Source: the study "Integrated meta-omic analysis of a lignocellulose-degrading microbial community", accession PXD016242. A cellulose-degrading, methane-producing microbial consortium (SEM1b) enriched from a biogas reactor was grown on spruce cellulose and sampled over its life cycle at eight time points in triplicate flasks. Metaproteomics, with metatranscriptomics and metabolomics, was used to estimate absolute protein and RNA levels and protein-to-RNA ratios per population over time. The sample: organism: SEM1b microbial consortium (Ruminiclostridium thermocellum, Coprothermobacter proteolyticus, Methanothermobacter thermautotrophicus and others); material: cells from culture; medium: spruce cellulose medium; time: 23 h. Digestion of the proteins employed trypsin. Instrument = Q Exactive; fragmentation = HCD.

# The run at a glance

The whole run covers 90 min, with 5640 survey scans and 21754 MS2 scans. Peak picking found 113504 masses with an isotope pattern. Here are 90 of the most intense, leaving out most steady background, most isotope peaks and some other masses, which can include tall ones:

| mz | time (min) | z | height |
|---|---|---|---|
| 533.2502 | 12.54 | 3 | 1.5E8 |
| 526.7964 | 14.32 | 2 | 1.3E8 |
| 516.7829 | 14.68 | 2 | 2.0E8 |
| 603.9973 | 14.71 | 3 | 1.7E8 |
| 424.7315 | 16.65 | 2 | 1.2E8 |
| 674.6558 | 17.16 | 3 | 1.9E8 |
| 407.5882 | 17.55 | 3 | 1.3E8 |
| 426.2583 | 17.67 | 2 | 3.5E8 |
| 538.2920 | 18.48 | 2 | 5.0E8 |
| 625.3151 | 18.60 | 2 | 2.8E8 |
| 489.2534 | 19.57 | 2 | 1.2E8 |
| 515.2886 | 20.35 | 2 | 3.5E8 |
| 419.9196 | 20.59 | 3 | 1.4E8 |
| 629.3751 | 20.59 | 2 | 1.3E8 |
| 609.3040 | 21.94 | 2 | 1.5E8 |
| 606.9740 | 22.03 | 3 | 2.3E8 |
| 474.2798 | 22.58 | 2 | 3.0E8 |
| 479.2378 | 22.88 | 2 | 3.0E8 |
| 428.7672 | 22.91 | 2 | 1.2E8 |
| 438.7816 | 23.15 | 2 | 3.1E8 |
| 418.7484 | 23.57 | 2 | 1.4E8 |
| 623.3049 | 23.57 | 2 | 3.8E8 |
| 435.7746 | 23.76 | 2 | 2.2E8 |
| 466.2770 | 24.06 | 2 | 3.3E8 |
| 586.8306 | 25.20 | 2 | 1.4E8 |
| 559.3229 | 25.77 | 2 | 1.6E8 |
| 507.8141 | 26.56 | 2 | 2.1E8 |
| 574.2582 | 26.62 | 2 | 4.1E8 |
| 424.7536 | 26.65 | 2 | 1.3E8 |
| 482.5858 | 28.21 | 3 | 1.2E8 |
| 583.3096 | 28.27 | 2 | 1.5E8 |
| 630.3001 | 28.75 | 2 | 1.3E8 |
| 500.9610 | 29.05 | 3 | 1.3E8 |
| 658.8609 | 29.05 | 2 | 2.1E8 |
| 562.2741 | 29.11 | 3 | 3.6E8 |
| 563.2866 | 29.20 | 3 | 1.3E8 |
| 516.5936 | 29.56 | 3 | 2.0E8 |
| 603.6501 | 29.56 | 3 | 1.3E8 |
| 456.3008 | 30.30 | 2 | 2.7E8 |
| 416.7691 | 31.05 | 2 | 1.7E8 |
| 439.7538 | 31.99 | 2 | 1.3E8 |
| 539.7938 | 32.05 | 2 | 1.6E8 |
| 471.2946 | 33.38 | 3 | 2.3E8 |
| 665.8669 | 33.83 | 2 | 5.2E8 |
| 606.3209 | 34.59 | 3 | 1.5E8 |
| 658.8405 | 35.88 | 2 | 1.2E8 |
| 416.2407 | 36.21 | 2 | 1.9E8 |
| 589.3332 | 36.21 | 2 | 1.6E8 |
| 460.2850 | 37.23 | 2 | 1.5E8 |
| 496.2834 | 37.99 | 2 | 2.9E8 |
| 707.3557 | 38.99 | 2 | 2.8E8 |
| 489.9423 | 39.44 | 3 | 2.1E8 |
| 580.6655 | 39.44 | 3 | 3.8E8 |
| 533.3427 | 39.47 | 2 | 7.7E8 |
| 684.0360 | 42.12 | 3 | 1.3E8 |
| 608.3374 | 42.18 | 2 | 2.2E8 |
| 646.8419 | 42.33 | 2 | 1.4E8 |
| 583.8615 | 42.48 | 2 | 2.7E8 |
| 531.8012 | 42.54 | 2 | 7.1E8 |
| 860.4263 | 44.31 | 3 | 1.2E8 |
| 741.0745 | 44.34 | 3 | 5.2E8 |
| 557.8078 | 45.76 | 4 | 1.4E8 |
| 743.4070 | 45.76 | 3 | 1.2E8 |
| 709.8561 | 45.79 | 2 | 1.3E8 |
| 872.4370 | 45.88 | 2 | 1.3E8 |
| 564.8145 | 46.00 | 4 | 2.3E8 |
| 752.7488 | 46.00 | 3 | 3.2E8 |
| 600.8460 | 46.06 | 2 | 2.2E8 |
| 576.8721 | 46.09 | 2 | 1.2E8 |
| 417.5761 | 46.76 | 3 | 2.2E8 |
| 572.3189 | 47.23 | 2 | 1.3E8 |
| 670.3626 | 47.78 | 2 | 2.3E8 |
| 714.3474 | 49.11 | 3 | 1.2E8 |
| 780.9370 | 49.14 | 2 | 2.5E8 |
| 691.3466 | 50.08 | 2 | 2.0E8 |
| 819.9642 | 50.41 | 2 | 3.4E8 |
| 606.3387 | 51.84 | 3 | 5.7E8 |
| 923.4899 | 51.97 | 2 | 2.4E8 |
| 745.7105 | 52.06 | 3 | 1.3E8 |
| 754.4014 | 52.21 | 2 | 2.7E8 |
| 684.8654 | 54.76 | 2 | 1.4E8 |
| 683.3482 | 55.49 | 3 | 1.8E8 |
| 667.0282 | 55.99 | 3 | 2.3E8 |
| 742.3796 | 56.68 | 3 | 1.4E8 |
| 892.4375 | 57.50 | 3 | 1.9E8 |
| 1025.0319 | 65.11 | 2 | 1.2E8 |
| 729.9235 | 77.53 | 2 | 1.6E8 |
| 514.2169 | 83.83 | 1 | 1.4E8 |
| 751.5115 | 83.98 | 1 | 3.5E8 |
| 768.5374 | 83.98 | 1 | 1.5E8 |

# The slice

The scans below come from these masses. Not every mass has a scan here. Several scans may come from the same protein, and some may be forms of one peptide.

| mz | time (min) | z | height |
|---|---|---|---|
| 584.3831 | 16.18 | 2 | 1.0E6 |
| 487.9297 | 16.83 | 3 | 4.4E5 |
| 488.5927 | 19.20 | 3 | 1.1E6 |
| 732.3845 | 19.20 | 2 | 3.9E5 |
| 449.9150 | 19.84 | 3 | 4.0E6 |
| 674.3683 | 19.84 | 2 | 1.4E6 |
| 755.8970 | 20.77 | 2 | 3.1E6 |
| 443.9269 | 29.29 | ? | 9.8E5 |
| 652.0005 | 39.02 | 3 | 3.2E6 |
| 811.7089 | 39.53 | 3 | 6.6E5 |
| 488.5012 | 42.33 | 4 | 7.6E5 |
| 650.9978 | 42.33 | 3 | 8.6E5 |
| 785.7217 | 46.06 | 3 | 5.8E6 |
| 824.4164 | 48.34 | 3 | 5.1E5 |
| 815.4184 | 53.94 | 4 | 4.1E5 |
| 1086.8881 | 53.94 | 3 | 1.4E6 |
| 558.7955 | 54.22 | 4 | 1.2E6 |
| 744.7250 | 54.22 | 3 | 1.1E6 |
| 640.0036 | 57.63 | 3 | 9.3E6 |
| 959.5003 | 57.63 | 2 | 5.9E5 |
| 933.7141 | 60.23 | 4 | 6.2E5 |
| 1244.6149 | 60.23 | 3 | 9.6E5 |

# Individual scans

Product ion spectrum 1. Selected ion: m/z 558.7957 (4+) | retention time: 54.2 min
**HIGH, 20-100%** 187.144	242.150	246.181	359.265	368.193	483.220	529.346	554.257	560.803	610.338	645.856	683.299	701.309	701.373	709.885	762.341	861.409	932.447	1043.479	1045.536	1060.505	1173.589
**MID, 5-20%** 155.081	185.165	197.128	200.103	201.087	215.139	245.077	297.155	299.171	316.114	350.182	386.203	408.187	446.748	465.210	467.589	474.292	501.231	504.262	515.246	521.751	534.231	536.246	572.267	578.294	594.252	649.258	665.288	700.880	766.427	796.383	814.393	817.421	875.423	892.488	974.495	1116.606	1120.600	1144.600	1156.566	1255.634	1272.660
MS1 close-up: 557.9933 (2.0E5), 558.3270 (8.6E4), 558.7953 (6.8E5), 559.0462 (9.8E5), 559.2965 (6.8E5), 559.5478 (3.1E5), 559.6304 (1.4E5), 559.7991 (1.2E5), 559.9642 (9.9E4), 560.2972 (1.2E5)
Matched peaks: internal-QA (200.103), internal-AE (201.087), internal-LQ (242.150), y2 (246.181), b3-18 (297.155), internal-QAV (299.171), internal-DAE (316.114), y3 (359.265), b4-18 (368.193), b4 (386.203), y7^2 (446.748), y4 (474.292), b5-18 (483.220), b5 (501.231), y8^2 (504.262), internal-DRFD (534.231), b6-18 (554.257), y9^2 (560.803), b6 (572.267), y10^2 (610.338), y11^2 (645.856), b7-18 (683.299), y12-18^2 (700.880), b7 (701.309), y12-17^2 (701.373), y12^2 (709.885), y13^2 (766.427), b8-18 (796.383), b8 (814.393), y7 (892.488), y9 (1120.600)
Best candidate: EGKADAELQAVIDRFDDIVK - firm

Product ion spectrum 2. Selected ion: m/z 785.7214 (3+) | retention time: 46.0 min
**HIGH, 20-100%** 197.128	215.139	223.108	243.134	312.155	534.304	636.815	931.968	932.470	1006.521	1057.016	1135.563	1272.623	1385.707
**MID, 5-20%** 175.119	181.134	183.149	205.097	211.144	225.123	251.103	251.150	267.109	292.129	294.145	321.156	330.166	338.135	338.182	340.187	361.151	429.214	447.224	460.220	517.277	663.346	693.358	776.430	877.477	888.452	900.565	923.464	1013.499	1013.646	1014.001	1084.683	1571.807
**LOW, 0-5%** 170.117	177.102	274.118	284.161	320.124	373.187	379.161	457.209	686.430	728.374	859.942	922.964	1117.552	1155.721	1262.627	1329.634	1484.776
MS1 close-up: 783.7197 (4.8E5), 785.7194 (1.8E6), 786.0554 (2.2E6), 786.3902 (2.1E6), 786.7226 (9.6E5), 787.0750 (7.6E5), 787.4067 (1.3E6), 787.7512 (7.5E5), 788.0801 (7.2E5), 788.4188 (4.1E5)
Matched peaks: y1 (175.119), internal-GF-28 (177.102), internal-PV (197.128), internal-GF (205.097), a2 (215.139), internal-SY-28 (223.108), b2-18 (225.123), b2 (243.134), internal-SY (251.103), internal-LH (251.150), internal-HE (267.109), internal-SGF-18 (274.118), internal-SGF (292.129), b3-18 (312.155), internal-SYS-18 (320.124), y2-17 (321.156), b3 (330.166), internal-SYS (338.135), y2 (338.182), internal-LEP (340.187), internal-SGFS (379.161), y4-17 (517.277), y4 (534.304), y10^2 (636.815), y5 (663.346), y11^2 (693.358), y6 (776.430), y14^2 (859.942), y7 (877.477), y15^2 (888.452), y16-18^2 (922.964), y16-18^2 13C (923.464), y16^2 (931.968), y16^2 13C (932.470), y8 (1006.521), y17^2 (1013.499), y17^2 13C (1014.001), y18^2 (1057.016), y9-18 (1117.552), y9 (1135.563), y10 (1272.623), y11 (1385.707), y12 (1484.776), y13 (1571.807)
Best candidate: ELSYSGFSVLHEETLEPVYR - firm

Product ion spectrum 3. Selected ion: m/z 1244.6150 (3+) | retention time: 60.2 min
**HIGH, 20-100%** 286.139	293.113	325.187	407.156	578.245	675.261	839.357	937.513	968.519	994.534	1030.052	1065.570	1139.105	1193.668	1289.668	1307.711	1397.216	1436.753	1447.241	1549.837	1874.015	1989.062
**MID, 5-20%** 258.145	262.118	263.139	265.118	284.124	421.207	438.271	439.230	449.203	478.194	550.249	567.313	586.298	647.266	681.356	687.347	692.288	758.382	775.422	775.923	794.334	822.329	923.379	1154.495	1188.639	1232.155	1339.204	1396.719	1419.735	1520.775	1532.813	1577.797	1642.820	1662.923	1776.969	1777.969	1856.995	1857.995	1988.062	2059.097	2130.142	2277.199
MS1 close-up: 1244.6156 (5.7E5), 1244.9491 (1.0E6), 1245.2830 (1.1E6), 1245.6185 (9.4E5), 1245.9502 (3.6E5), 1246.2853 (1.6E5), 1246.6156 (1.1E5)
Matched peaks: a3 (258.145), internal-NF (262.118), internal-VY (263.139), internal-TY (265.118), b3 (286.139), internal-YE (293.113), internal-PNI (325.187), internal-YEN (407.156), a4 (421.207), internal-PNII (438.271), y3 (439.230), b4 (449.203), internal-NFTD (478.194), a5 (550.249), internal-PNIIE (567.313), b5 (578.245), y4 (586.298), b6-17 (675.261), internal-PNIIEN (681.356), y5 (687.347), b6 (692.288), y6 (758.382), y13^2 (775.422), y13^2 13C (775.923), b7-17 (822.329), b7 (839.357), b8-17 (923.379), y16^2 (937.513), y8 (968.519), y17^2 (994.534), y18^2 (1030.052), y19^2 (1065.570), y20^2 (1139.105), b10 (1154.495), y21^2 (1188.639), y10 (1193.668), y22^2 (1232.155), y23^2 (1289.668), y11 (1307.711), y24^2 (1339.204), y25^2 (1396.719), y25^2 13C (1397.216), y12-17 (1419.735), y12 (1436.753), y26^2 (1447.241), y27^2 (1520.775), y13-17 (1532.813), y13 (1549.837), y28^2 (1577.797), y14 (1662.923), y15 (1776.969), y15 13C (1777.969), y16-17 (1856.995), y16-17 13C (1857.995), y16 (1874.015), y17 (1988.062), y17 13C (1989.062), y18 (2059.097), y19 (2130.142), y20 (2277.199)
Best candidate: ADVYENFTDVDSVFAANPNIIENPKPIATFTYR - firm

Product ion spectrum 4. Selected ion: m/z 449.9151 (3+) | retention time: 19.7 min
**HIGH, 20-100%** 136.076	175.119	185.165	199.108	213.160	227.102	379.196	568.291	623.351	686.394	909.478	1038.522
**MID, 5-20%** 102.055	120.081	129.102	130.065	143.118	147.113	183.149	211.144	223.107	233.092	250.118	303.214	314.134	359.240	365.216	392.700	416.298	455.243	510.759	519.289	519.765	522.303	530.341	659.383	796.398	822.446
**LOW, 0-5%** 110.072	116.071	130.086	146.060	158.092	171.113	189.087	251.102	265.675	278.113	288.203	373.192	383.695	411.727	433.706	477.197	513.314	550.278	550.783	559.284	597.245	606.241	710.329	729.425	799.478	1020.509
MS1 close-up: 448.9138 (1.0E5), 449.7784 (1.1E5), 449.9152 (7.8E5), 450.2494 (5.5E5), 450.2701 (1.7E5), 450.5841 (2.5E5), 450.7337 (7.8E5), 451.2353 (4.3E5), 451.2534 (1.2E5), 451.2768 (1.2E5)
Matched peaks: E immonium (102.055), Y immonium (136.076), y1-17 (158.092), y1 (175.119), internal-LP-28 (183.149), a2 (185.165), internal-PE-28 (199.108), internal-LP (211.144), b2 (213.160), internal-SY-28 (223.107), internal-PE (227.102), internal-SY-18 (233.092), internal-SY (251.102), y4^2 (265.675), y2 (303.214), internal-PES (314.134), y9^3 (379.196), y6^2 (411.727), y3 (416.298), y7^2 (455.243), internal-PESY (477.197), y8-18^2 (510.759), y4-17 (513.314), y8^2 (519.765), y4 (530.341), y9-18^2 (559.284), y9^2 (568.291), internal-PESYE (606.241), y5 (659.383), y6 (822.446), y7 (909.478), y8-18 (1020.509), y8 (1038.522)
Best candidate: VLPESYENLKR - firm

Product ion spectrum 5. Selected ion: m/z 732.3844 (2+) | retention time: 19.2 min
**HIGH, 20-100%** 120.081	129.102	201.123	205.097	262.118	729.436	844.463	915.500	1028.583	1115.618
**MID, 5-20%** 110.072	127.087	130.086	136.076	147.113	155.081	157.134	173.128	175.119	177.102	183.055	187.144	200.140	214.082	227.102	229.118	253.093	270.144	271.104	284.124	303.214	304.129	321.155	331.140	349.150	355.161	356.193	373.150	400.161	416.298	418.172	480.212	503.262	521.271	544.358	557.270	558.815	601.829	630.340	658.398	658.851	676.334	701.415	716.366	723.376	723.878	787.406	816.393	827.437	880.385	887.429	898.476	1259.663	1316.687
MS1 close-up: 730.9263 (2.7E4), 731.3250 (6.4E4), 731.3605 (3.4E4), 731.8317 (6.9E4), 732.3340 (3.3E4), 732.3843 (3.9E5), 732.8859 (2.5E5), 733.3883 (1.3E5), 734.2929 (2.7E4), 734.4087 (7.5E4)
Matched peaks: F immonium (120.081), y1-18 (129.102), y1-17 (130.086), y1 (147.113), internal-SL-28 (173.128), a2 (177.102), internal-SL (201.123), b2 (205.097), b3 (262.118), y2 (303.214), a4 (321.155), b4-18 (331.140), b4 (349.150), internal-NQI (356.193), y3 (416.298), b5-18 (418.172), y4 (544.358), y11^2 (601.829), y12^2 (630.340), y5 (658.398), y13^2 (658.851), precursor-18^2 (723.376), precursor-18^2 13C (723.878), y6 (729.436), y7-17 (827.437), y7 (844.463), y8-17 (898.476), y8 (915.500), y9 (1028.583), y10 (1115.618), y12 (1259.663), y13 (1316.687)
Best candidate: FGGSSLADANQIRK - firm

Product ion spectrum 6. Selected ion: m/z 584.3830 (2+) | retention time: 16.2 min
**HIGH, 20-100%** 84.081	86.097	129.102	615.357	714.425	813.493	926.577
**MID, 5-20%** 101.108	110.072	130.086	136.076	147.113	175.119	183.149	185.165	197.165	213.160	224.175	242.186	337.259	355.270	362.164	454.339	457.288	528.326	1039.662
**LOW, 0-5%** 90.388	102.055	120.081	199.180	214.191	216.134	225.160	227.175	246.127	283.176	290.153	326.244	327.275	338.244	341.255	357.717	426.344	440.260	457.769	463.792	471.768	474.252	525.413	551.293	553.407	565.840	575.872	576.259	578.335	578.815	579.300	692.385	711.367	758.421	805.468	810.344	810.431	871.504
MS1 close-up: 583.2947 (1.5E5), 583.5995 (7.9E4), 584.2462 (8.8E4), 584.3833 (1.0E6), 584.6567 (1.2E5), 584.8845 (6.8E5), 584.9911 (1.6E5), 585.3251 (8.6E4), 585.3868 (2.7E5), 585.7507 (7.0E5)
Matched peaks: K-17 immonium (84.081), L/I immonium (86.097), a1 (101.108), y1 (175.119), internal-IV-28 (185.165), internal-LI-28 (199.180), internal-IV (213.160), a2 (214.191), b2-18 (224.175), b2-17 (225.160), internal-LI (227.175), b2 (242.186), internal-PGK (283.176), internal-LIV (326.244), a3 (327.275), b3-18 (337.259), b3-17 (338.244), b3 (355.270), y7^2 (357.717), a4 (426.344), y4-17 (440.260), b4 (454.339), y4 (457.288), y9^2 (463.792), a5 (525.413), y5 (528.326), b5 (553.407), precursor-17^2 (575.872), y6 (615.357), y7 (714.425), y8 (813.493), y9 (926.577), y10 (1039.662)
Best candidate: KLIVVSAPGKR - firm

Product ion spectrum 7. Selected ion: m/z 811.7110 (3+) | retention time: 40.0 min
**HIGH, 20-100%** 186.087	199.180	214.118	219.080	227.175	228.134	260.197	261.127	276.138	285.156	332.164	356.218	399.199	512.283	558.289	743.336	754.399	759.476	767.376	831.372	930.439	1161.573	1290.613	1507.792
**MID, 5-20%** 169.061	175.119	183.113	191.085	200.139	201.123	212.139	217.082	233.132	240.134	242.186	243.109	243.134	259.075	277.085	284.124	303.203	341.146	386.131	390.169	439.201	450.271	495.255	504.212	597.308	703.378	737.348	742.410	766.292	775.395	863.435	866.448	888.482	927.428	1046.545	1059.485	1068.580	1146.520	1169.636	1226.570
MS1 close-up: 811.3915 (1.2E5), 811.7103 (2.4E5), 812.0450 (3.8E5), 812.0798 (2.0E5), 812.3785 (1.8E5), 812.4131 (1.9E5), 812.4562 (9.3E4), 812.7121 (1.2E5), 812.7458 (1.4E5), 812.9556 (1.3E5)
Matched peaks: b2-17 (169.061), b2 (186.087), b3 (285.156), y3 (303.203), internal-IEM(ox) (390.169), b4 (399.199), y4 (450.271), b5-17 (495.255), internal-NIEM(ox) (504.212), b5 (512.283), y7 (831.372), y8 (930.439), y9 (1059.485), y10 (1146.520)
Best candidate: ANVNIEM(ox)INQGSSEVSM(diox)MFGVK - speculative / ANVNIEM(ox)INQGSSEVSMM(diox)FGVK - speculative

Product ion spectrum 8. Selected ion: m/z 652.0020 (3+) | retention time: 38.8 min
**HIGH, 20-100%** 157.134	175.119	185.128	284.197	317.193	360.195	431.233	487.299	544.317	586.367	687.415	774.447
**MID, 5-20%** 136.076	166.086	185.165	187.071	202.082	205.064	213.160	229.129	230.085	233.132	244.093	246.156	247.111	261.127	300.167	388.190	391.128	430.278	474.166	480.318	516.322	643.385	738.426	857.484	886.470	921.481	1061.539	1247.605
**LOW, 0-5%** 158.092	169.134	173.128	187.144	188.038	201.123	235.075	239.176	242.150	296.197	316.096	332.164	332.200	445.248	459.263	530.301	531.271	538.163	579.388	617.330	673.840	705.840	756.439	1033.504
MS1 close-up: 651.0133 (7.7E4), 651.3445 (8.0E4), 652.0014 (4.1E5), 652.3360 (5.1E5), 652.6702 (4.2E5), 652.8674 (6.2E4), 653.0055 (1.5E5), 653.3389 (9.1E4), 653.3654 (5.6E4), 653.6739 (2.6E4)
Matched peaks: a2 (157.134), y1-17 (158.092), internal-TV-28 (173.128), y1 (175.119), b2 (185.128), internal-LV-28 (185.165), internal-GE (187.071), internal-TV (201.123), internal-LV (213.160), y2-17 (229.129), internal-M(ox)I-28 (233.132), internal-GIA (242.150), internal-GEG (244.093), y2 (246.156), internal-VM(ox) (247.111), internal-M(ox)I (261.127), b3 (284.197), y3-17 (300.167), y3 (317.193), internal-LVM(ox) (360.195), y4 (430.278), b4 (431.233), internal-VM(ox)IV (459.263), b5-64 (480.318), y5 (487.299), a5 (516.322), b5 (544.317), b6-64 (579.388), y6 (586.367), b6 (643.385), y7 (687.415), y14^2 (705.840), y8-18 (756.439), y8 (774.447), b9 (886.470)
Best candidate: ALVM(ox)IVGEGMM(diox)STVGIAAR - tentative / ALVM(ox)IVGEGM(diox)MSTVGIAAR - speculative

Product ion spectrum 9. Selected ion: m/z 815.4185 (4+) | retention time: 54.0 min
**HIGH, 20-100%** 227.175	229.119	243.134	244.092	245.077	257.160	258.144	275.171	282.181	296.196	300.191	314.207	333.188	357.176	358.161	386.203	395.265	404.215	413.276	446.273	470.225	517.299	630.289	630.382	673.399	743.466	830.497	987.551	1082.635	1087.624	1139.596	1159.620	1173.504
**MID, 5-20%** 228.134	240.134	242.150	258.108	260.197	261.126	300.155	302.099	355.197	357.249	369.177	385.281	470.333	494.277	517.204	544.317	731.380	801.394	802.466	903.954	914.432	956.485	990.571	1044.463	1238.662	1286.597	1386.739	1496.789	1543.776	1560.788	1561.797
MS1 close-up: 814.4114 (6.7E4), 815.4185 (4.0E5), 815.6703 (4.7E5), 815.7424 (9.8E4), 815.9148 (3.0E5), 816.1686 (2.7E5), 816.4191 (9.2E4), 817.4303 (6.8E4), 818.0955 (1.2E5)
Matched peaks: y2-18 (257.160), y2-17 (258.144), y2 (275.171), b3-18 (282.181), internal-LSI-18 (296.196), internal-EGL (300.155), b3 (300.191), internal-DEG (302.099), internal-LSI (314.207), internal-IPSG (355.197), internal-LED (358.161), a4 (385.281), y3-18 (386.203), b4-18 (395.265), y3 (404.215), b4 (413.276), internal-PSGID (470.225), internal-SYEH (517.204), y4 (517.299), y5 (630.382), y6 (743.466), y7 (830.497), b9 (956.485), y14-64 (1496.789), y14-17 (1543.776), y14 (1560.788), y14 13C (1561.797)
Best candidate: VLSILEDEGLSYEHIPSGIDNM(ox)SIIIEQK - good

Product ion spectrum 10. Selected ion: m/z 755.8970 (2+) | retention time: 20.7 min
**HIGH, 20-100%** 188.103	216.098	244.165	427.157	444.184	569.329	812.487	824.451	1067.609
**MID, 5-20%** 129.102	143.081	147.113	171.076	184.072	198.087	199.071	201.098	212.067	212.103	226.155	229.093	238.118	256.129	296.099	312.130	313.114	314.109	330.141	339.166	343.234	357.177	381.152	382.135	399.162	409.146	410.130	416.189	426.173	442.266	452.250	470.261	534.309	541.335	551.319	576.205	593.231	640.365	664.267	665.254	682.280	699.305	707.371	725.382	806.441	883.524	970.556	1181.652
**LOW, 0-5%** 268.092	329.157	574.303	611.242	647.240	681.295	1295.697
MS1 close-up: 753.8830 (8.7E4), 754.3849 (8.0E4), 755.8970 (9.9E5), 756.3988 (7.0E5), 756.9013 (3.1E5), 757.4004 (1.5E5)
Matched peaks: y1-18 (129.102), y1 (147.113), a2 (188.103), b2-18 (198.087), b2-17 (199.071), internal-NN-28 (201.098), internal-NP (212.103), b2 (216.098), y2-18 (226.155), internal-NN (229.093), internal-PSA-18 (238.118), y2 (244.165), internal-PSA (256.129), b3-18 (312.130), b3-17 (313.114), b3 (330.141), y3 (343.234), internal-PGTT (357.177), a4 (416.189), b4-18 (426.173), b4-17 (427.157), y9^2 (442.266), b4 (444.184), internal-PGTTI (470.261), y11^2 (534.309), internal-PGTTIV (569.329), b6-17 (611.242), b7-18 (681.295), b7-17 (682.280), b7 (699.305), y8 (812.487), y9 (883.524), y10 (970.556), y11 (1067.609), y12 (1181.652), y13 (1295.697)
Best candidate: NTNNPSAPGTTIVPK - firm

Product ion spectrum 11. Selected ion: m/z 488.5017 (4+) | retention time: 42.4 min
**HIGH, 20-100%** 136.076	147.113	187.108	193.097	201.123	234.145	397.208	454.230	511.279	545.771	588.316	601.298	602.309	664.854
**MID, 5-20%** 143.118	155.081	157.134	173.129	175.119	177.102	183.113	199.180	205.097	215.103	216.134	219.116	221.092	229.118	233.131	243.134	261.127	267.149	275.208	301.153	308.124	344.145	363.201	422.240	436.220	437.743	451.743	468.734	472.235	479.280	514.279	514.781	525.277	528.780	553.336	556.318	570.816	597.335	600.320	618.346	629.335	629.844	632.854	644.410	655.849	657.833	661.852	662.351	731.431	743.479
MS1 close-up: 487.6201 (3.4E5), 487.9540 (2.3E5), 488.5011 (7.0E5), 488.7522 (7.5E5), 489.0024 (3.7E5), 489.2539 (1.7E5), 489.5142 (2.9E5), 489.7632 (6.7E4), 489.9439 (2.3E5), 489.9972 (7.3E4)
Matched peaks: Y immonium (136.076), y1 (147.113), y2-18 (216.134), y2 (234.145), y5^2 (301.153), internal-GYS (308.124), y3 (397.208), y4-18 (436.220), b7^2 (451.743), y4 (454.230), b8^2 (525.277), y5 (601.298), b10^2 (602.309)
Best candidate: ERDKIM(ox)IFPGFFGYSK - firm

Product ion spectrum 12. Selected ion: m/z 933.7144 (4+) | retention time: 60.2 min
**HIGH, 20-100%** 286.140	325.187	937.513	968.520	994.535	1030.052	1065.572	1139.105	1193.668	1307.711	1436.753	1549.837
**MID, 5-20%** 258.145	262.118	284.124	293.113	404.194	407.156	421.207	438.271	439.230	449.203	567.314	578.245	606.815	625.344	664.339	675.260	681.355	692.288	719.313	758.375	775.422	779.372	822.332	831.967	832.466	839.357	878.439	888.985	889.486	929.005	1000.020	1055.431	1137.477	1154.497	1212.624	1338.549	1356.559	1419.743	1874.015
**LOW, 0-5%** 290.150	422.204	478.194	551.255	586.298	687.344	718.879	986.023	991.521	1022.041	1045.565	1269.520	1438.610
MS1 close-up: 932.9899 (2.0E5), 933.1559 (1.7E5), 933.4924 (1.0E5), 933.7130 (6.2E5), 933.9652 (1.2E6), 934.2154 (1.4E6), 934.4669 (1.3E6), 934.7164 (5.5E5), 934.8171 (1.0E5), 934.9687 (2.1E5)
Same neutral mass as scan 3, at another charge and at about the same time. The peaks in common include scan 3's y13, y13^2, y16, y16^2, y17^2, y18^2, y19^2 and y20^2.
Matched peaks: a3 (258.145), internal-NF (262.118), b3 (286.140), internal-FAA (290.150), internal-YE (293.113), internal-PNI (325.187), internal-FAAN (404.194), internal-YEN (407.156), a4 (421.207), y3-17 (422.204), internal-PNII (438.271), y3 (439.230), b4 (449.203), internal-NFTD (478.194), internal-PNIIE (567.314), b5 (578.245), y4 (586.298), y16^3 (625.344), b6-17 (675.260), internal-PNIIEN (681.355), y5 (687.344), b6 (692.288), y12^2 (718.879), y13^2 (775.422), b7-17 (822.332), y14^2 (831.967), y14^2 13C (832.466), b7 (839.357), y15^2 (888.985), y15^2 13C (889.486), y16-17^2 (929.005), y16^2 (937.513), y8 (968.520), y17-17^2 (986.023), y17^2 (994.535), y18^2 (1030.052), b9 (1055.431), y19^2 (1065.572), b10-17 (1137.477), y20^2 (1139.105), b10 (1154.497), y10 (1193.668), b11 (1269.520), y11 (1307.711), b12-18 (1338.549), b12 (1356.559), y12 (1436.753), b13-17 (1438.610), y13 (1549.837), y16 (1874.015)
Best candidate: ADVYENFTDVDSVFAANPNIIENPKPIATFTYR - firm

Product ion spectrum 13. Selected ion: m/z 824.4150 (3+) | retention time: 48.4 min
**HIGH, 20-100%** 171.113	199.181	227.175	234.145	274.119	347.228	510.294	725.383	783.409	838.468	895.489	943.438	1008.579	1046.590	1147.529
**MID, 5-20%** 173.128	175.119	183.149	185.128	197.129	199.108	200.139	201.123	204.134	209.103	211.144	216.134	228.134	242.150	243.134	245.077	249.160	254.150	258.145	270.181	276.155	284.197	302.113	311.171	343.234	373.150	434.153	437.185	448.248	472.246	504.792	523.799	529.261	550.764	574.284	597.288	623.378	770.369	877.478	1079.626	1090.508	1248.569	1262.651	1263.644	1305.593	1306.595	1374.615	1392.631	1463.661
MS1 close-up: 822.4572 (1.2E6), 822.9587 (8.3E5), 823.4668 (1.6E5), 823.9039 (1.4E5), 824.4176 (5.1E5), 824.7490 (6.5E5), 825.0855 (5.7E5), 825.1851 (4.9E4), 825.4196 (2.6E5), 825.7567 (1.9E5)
Matched peaks: internal-IG (171.113), internal-IS-28 (173.128), internal-IA (185.128), internal-PV (197.129), internal-IS (201.123), y2-18 (216.134), y2 (234.145), internal-GIA (242.150), internal-GPV (254.150), internal-VIG (270.181), internal-IGI (284.197), y3 (347.228), internal-C(cam)C(cam)I (434.153), internal-C(cam)IY (437.185), b9^2 (448.248), b4 (472.246), b10^2 (504.792), y4 (510.294), b5 (529.261), y5 (623.378), b7 (725.383), y6 (783.409), b8 (838.468), b9-18 (877.478), b9 (895.489), y7 (943.438), b10 (1008.579), y8 (1090.508), y9 (1147.529), y10 (1248.569), y11 (1305.593), y11 13C (1306.595), y12-18 (1374.615), y12 (1392.631), y13 (1463.661)
Best candidate: KLDN(deam)GPVIGIASGTGFC(cam)C(cam)IYISK - good

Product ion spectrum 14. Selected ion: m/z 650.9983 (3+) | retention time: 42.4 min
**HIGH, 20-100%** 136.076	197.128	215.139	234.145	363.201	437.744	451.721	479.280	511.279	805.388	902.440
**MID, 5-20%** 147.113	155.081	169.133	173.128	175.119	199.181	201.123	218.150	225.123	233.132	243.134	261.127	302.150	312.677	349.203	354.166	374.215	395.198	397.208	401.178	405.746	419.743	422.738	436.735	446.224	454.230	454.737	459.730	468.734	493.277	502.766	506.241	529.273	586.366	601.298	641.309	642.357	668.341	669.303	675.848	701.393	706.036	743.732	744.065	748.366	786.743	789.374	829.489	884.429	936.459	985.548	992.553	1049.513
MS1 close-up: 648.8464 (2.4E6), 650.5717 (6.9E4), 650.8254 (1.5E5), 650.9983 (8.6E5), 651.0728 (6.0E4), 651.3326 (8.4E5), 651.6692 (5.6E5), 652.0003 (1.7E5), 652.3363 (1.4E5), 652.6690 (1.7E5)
Same neutral mass as scan 11, at another charge and at about the same time. Recurring here: scan 11's y1, y2, y3, y4 and y5.
Matched peaks: Y immonium (136.076), y1 (147.113), y2 (234.145), internal-FPG (302.150), b5-18^2 (312.677), b6^2 (395.198), y3 (397.208), b3 (401.178), y8^2 (451.721), y4 (454.230), internal-PGFFG (506.241), b4 (529.273), y5 (601.298), b5 (642.357), internal-PGFFGY (669.303), b11^2 (675.848), y6 (748.366), y7 (805.388), y8-18 (884.429), y8 (902.440), b8-64 (985.548), y9 (1049.513)
Best candidate: ERDKIM(ox)IFPGFFGYSK - firm
Probably co-isolated: ELELLC(cam)LDRDTLHYKDLVAQR, 4+, precursor 650.84. Ions: y1 (175.119), b2 (243.134), y3 (374.215), y5 (586.366), y6 (701.393), y7 (829.489), y8 (992.553)

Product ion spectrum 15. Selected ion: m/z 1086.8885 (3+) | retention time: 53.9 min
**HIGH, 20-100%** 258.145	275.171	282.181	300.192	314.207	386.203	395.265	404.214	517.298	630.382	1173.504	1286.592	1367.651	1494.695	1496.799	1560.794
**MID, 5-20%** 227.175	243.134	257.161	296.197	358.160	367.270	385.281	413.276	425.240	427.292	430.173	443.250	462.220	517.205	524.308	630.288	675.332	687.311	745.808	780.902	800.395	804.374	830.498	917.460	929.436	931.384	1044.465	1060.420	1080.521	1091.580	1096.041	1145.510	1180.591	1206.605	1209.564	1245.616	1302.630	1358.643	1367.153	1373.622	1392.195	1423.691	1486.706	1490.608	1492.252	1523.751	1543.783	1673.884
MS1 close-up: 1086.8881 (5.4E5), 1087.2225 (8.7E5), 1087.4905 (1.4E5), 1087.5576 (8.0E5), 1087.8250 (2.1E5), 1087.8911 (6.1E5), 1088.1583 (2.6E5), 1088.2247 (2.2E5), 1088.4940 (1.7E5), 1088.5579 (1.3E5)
The same neutral mass as scan 9, at another charge and at about the same time. Recurring here: scan 9's b3, b4, y2, y3, y4, y5, y7 and y14.
Matched peaks: internal-IL (227.175), internal-LE (243.134), y2-18 (257.161), y2-17 (258.145), y2 (275.171), b3-18 (282.181), internal-LSI-18 (296.197), b3 (300.192), internal-LSI (314.207), internal-LED (358.160), a4 (385.281), y3-18 (386.203), b4-18 (395.265), y3 (404.214), b4 (413.276), internal-LSIL (427.292), internal-YEH (430.173), internal-SILE (443.250), internal-SYEH (517.205), y4 (517.298), y5 (630.382), y14^2 (780.902), y7 (830.498), y9 (1091.580), y21^2 (1180.591), y10 (1206.605), y23^2 (1302.630), y24-17^2 (1358.643), y24^2 (1367.153), y24^2 13C (1367.651), y25^2 (1423.691), y14-64 (1496.799), y27^2 (1523.751), y14 (1560.794), y15 (1673.884)
Best candidate: VLSILEDEGLSYEHIPSGIDNM(ox)SIIIEQK - firm

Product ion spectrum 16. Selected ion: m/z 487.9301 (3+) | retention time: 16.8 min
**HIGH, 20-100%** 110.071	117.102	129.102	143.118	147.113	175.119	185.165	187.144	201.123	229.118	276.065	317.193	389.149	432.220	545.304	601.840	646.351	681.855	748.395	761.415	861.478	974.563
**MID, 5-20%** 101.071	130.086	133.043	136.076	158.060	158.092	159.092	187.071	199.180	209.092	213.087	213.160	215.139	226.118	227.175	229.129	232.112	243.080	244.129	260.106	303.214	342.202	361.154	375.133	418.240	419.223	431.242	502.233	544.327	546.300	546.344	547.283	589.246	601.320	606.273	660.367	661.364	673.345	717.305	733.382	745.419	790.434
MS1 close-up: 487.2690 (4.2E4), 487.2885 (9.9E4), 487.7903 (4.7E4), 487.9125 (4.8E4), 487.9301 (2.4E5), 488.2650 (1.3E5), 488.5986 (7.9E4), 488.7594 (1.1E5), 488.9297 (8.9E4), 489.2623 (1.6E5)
Matched peaks: y1-18 (129.102), y1-17 (130.086), C(cam) immonium (133.043), y1 (147.113), a2 (232.112), b2 (260.106), y2 (303.214), internal-DII (342.202), b3 (375.133), internal-C(cam)DI (389.149), y3 (418.240), y7^2 (431.242), internal-C(cam)DII (502.233), y9^2 (544.327), y10^2 (601.840), y5 (661.364), y11-17^2 (673.345), y11^2 (681.855), y6 (748.395), y7 (861.478), y8 (974.563)
Best candidate: VC(cam)DIILSDKDRK - firm

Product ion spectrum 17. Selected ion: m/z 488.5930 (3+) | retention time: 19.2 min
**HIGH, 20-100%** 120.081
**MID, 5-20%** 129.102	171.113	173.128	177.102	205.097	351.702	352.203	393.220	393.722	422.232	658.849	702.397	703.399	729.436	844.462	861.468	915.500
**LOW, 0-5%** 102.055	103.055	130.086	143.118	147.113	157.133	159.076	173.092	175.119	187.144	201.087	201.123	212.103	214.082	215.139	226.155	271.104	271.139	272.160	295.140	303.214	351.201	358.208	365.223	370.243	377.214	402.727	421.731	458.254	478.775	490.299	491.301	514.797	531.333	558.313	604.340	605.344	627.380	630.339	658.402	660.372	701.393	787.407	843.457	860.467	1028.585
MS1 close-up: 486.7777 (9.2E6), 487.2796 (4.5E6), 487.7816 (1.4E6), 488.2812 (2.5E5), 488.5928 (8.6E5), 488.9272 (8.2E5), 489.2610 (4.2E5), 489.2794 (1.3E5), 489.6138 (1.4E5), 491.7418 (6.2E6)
Same neutral mass as scan 5, at another charge and at about the same time. Recurring here: scan 5's y2, y5, y6, y7, y8, y9, y12^2 and y13^2.
Matched peaks: F immonium (120.081), y1-18 (129.102), y1-17 (130.086), y1 (147.113), internal-SL-28 (173.128), a2 (177.102), internal-SL (201.123), b2 (205.097), internal-SLA (272.160), y2 (303.214), y6^2 (365.223), y8^2 (458.254), y9^2 (514.797), y10^2 (558.313), y12^2 (630.339), y5 (658.402), y13^2 (658.849), y6 (729.436), y7 (844.462), y8 (915.500), y9 (1028.585)
Best candidate: FGGSSLADANQIRK - firm

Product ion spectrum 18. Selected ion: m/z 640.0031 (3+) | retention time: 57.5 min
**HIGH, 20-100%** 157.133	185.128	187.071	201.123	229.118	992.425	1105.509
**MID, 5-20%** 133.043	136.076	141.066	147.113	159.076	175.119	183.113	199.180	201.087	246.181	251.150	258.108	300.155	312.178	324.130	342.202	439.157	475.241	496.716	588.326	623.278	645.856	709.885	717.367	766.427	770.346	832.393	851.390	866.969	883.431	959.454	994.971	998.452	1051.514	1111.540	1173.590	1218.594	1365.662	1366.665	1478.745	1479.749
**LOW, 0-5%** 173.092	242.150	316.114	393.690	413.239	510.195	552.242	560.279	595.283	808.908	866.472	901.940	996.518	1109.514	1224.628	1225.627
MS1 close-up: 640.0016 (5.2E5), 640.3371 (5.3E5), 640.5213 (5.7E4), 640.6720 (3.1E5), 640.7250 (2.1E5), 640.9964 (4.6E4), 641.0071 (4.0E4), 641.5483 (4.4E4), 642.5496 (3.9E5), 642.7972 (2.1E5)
Against scan 1, this peptide measures about 314.17 Da lighter. Recurring here: scan 1's y2, y11^2, y12^2 and y13^2. Shifted by that mass: that scan's b5 to 187.071 (b2 here), b6 to 258.108 (b3 here).
Matched peaks: y1 (147.113), a2 (159.076), b2 (187.071), y2 (246.181), b3 (258.108), y11^2 (645.856), y12^2 (709.885), y13^2 (766.427), y15^2 (866.472), y15^2 13C (866.969)
Best candidate: ADAELQAVIDRFDDIVK - good

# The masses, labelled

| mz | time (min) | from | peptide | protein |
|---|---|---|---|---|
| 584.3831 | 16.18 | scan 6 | KLIVVSAPGKR | Aspartokinase (A3DF78) |
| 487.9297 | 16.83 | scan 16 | VC(cam)DIILSDKDRK | Aspartokinase (A3DF78) |
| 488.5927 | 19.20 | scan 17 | FGGSSLADANQIRK | Aspartokinase (A3DF78) |
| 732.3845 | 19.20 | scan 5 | FGGSSLADANQIRK | Aspartokinase (A3DF78) |
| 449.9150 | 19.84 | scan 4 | VLPESYENLKR | Aspartokinase (A3DF78) |
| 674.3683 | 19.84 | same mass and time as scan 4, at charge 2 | VLPESYENLKR | Aspartokinase (A3DF78) |
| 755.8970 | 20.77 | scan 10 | NTNNPSAPGTTIVPK | Aspartokinase (A3DF78) |
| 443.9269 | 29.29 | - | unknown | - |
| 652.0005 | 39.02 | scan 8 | ALVM(ox)IVGEGMM(diox)STVGIAAR (site uncertain) | Aspartokinase (A3DF78) |
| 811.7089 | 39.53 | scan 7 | ANVNIEM(ox)INQGSSEVSM(diox)MFGVK (only a guess) | Aspartokinase (A3DF78), if the peptide is right |
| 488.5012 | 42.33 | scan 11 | ERDKIM(ox)IFPGFFGYSK | Aspartokinase (A3DF78) |
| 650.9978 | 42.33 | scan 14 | ERDKIM(ox)IFPGFFGYSK | Aspartokinase (A3DF78) |
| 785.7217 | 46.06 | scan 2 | ELSYSGFSVLHEETLEPVYR | Aspartokinase (A3DF78) |
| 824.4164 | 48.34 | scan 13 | KLDN(deam)GPVIGIASGTGFC(cam)C(cam)IYISK | Aspartokinase (A3DF78) |
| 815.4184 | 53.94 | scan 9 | VLSILEDEGLSYEHIPSGIDNM(ox)SIIIEQK | Aspartokinase (A3DF78) |
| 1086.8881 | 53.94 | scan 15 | VLSILEDEGLSYEHIPSGIDNM(ox)SIIIEQK | Aspartokinase (A3DF78) |
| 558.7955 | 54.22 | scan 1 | EGKADAELQAVIDRFDDIVK | Aspartokinase (A3DF78) |
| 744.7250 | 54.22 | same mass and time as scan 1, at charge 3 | EGKADAELQAVIDRFDDIVK | Aspartokinase (A3DF78) |
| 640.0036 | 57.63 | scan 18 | ADAELQAVIDRFDDIVK | Aspartokinase (A3DF78) |
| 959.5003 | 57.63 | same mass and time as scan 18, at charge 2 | ADAELQAVIDRFDDIVK | Aspartokinase (A3DF78) |
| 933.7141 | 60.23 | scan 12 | ADVYENFTDVDSVFAANPNIIENPKPIATFTYR | Aspartokinase (A3DF78) |
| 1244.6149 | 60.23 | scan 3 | ADVYENFTDVDSVFAANPNIIENPKPIATFTYR | Aspartokinase (A3DF78) |

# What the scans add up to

- Scans 1, 2, 3, 4, 5, 6, 8, 9, 10, 11, 12, 13, 14, 15, 16, 17 and 18: 13 peptides of Aspartokinase (Cthe_1375, A3DF78, Acetivibrio thermocellus). These scans cover residues 6-41, 62-81, 159-169, 172-187, 212-244, 248-267, 276-290, 292-314, 327-355 and 385-403 of its 449 residues. Scan 7 may belong here too.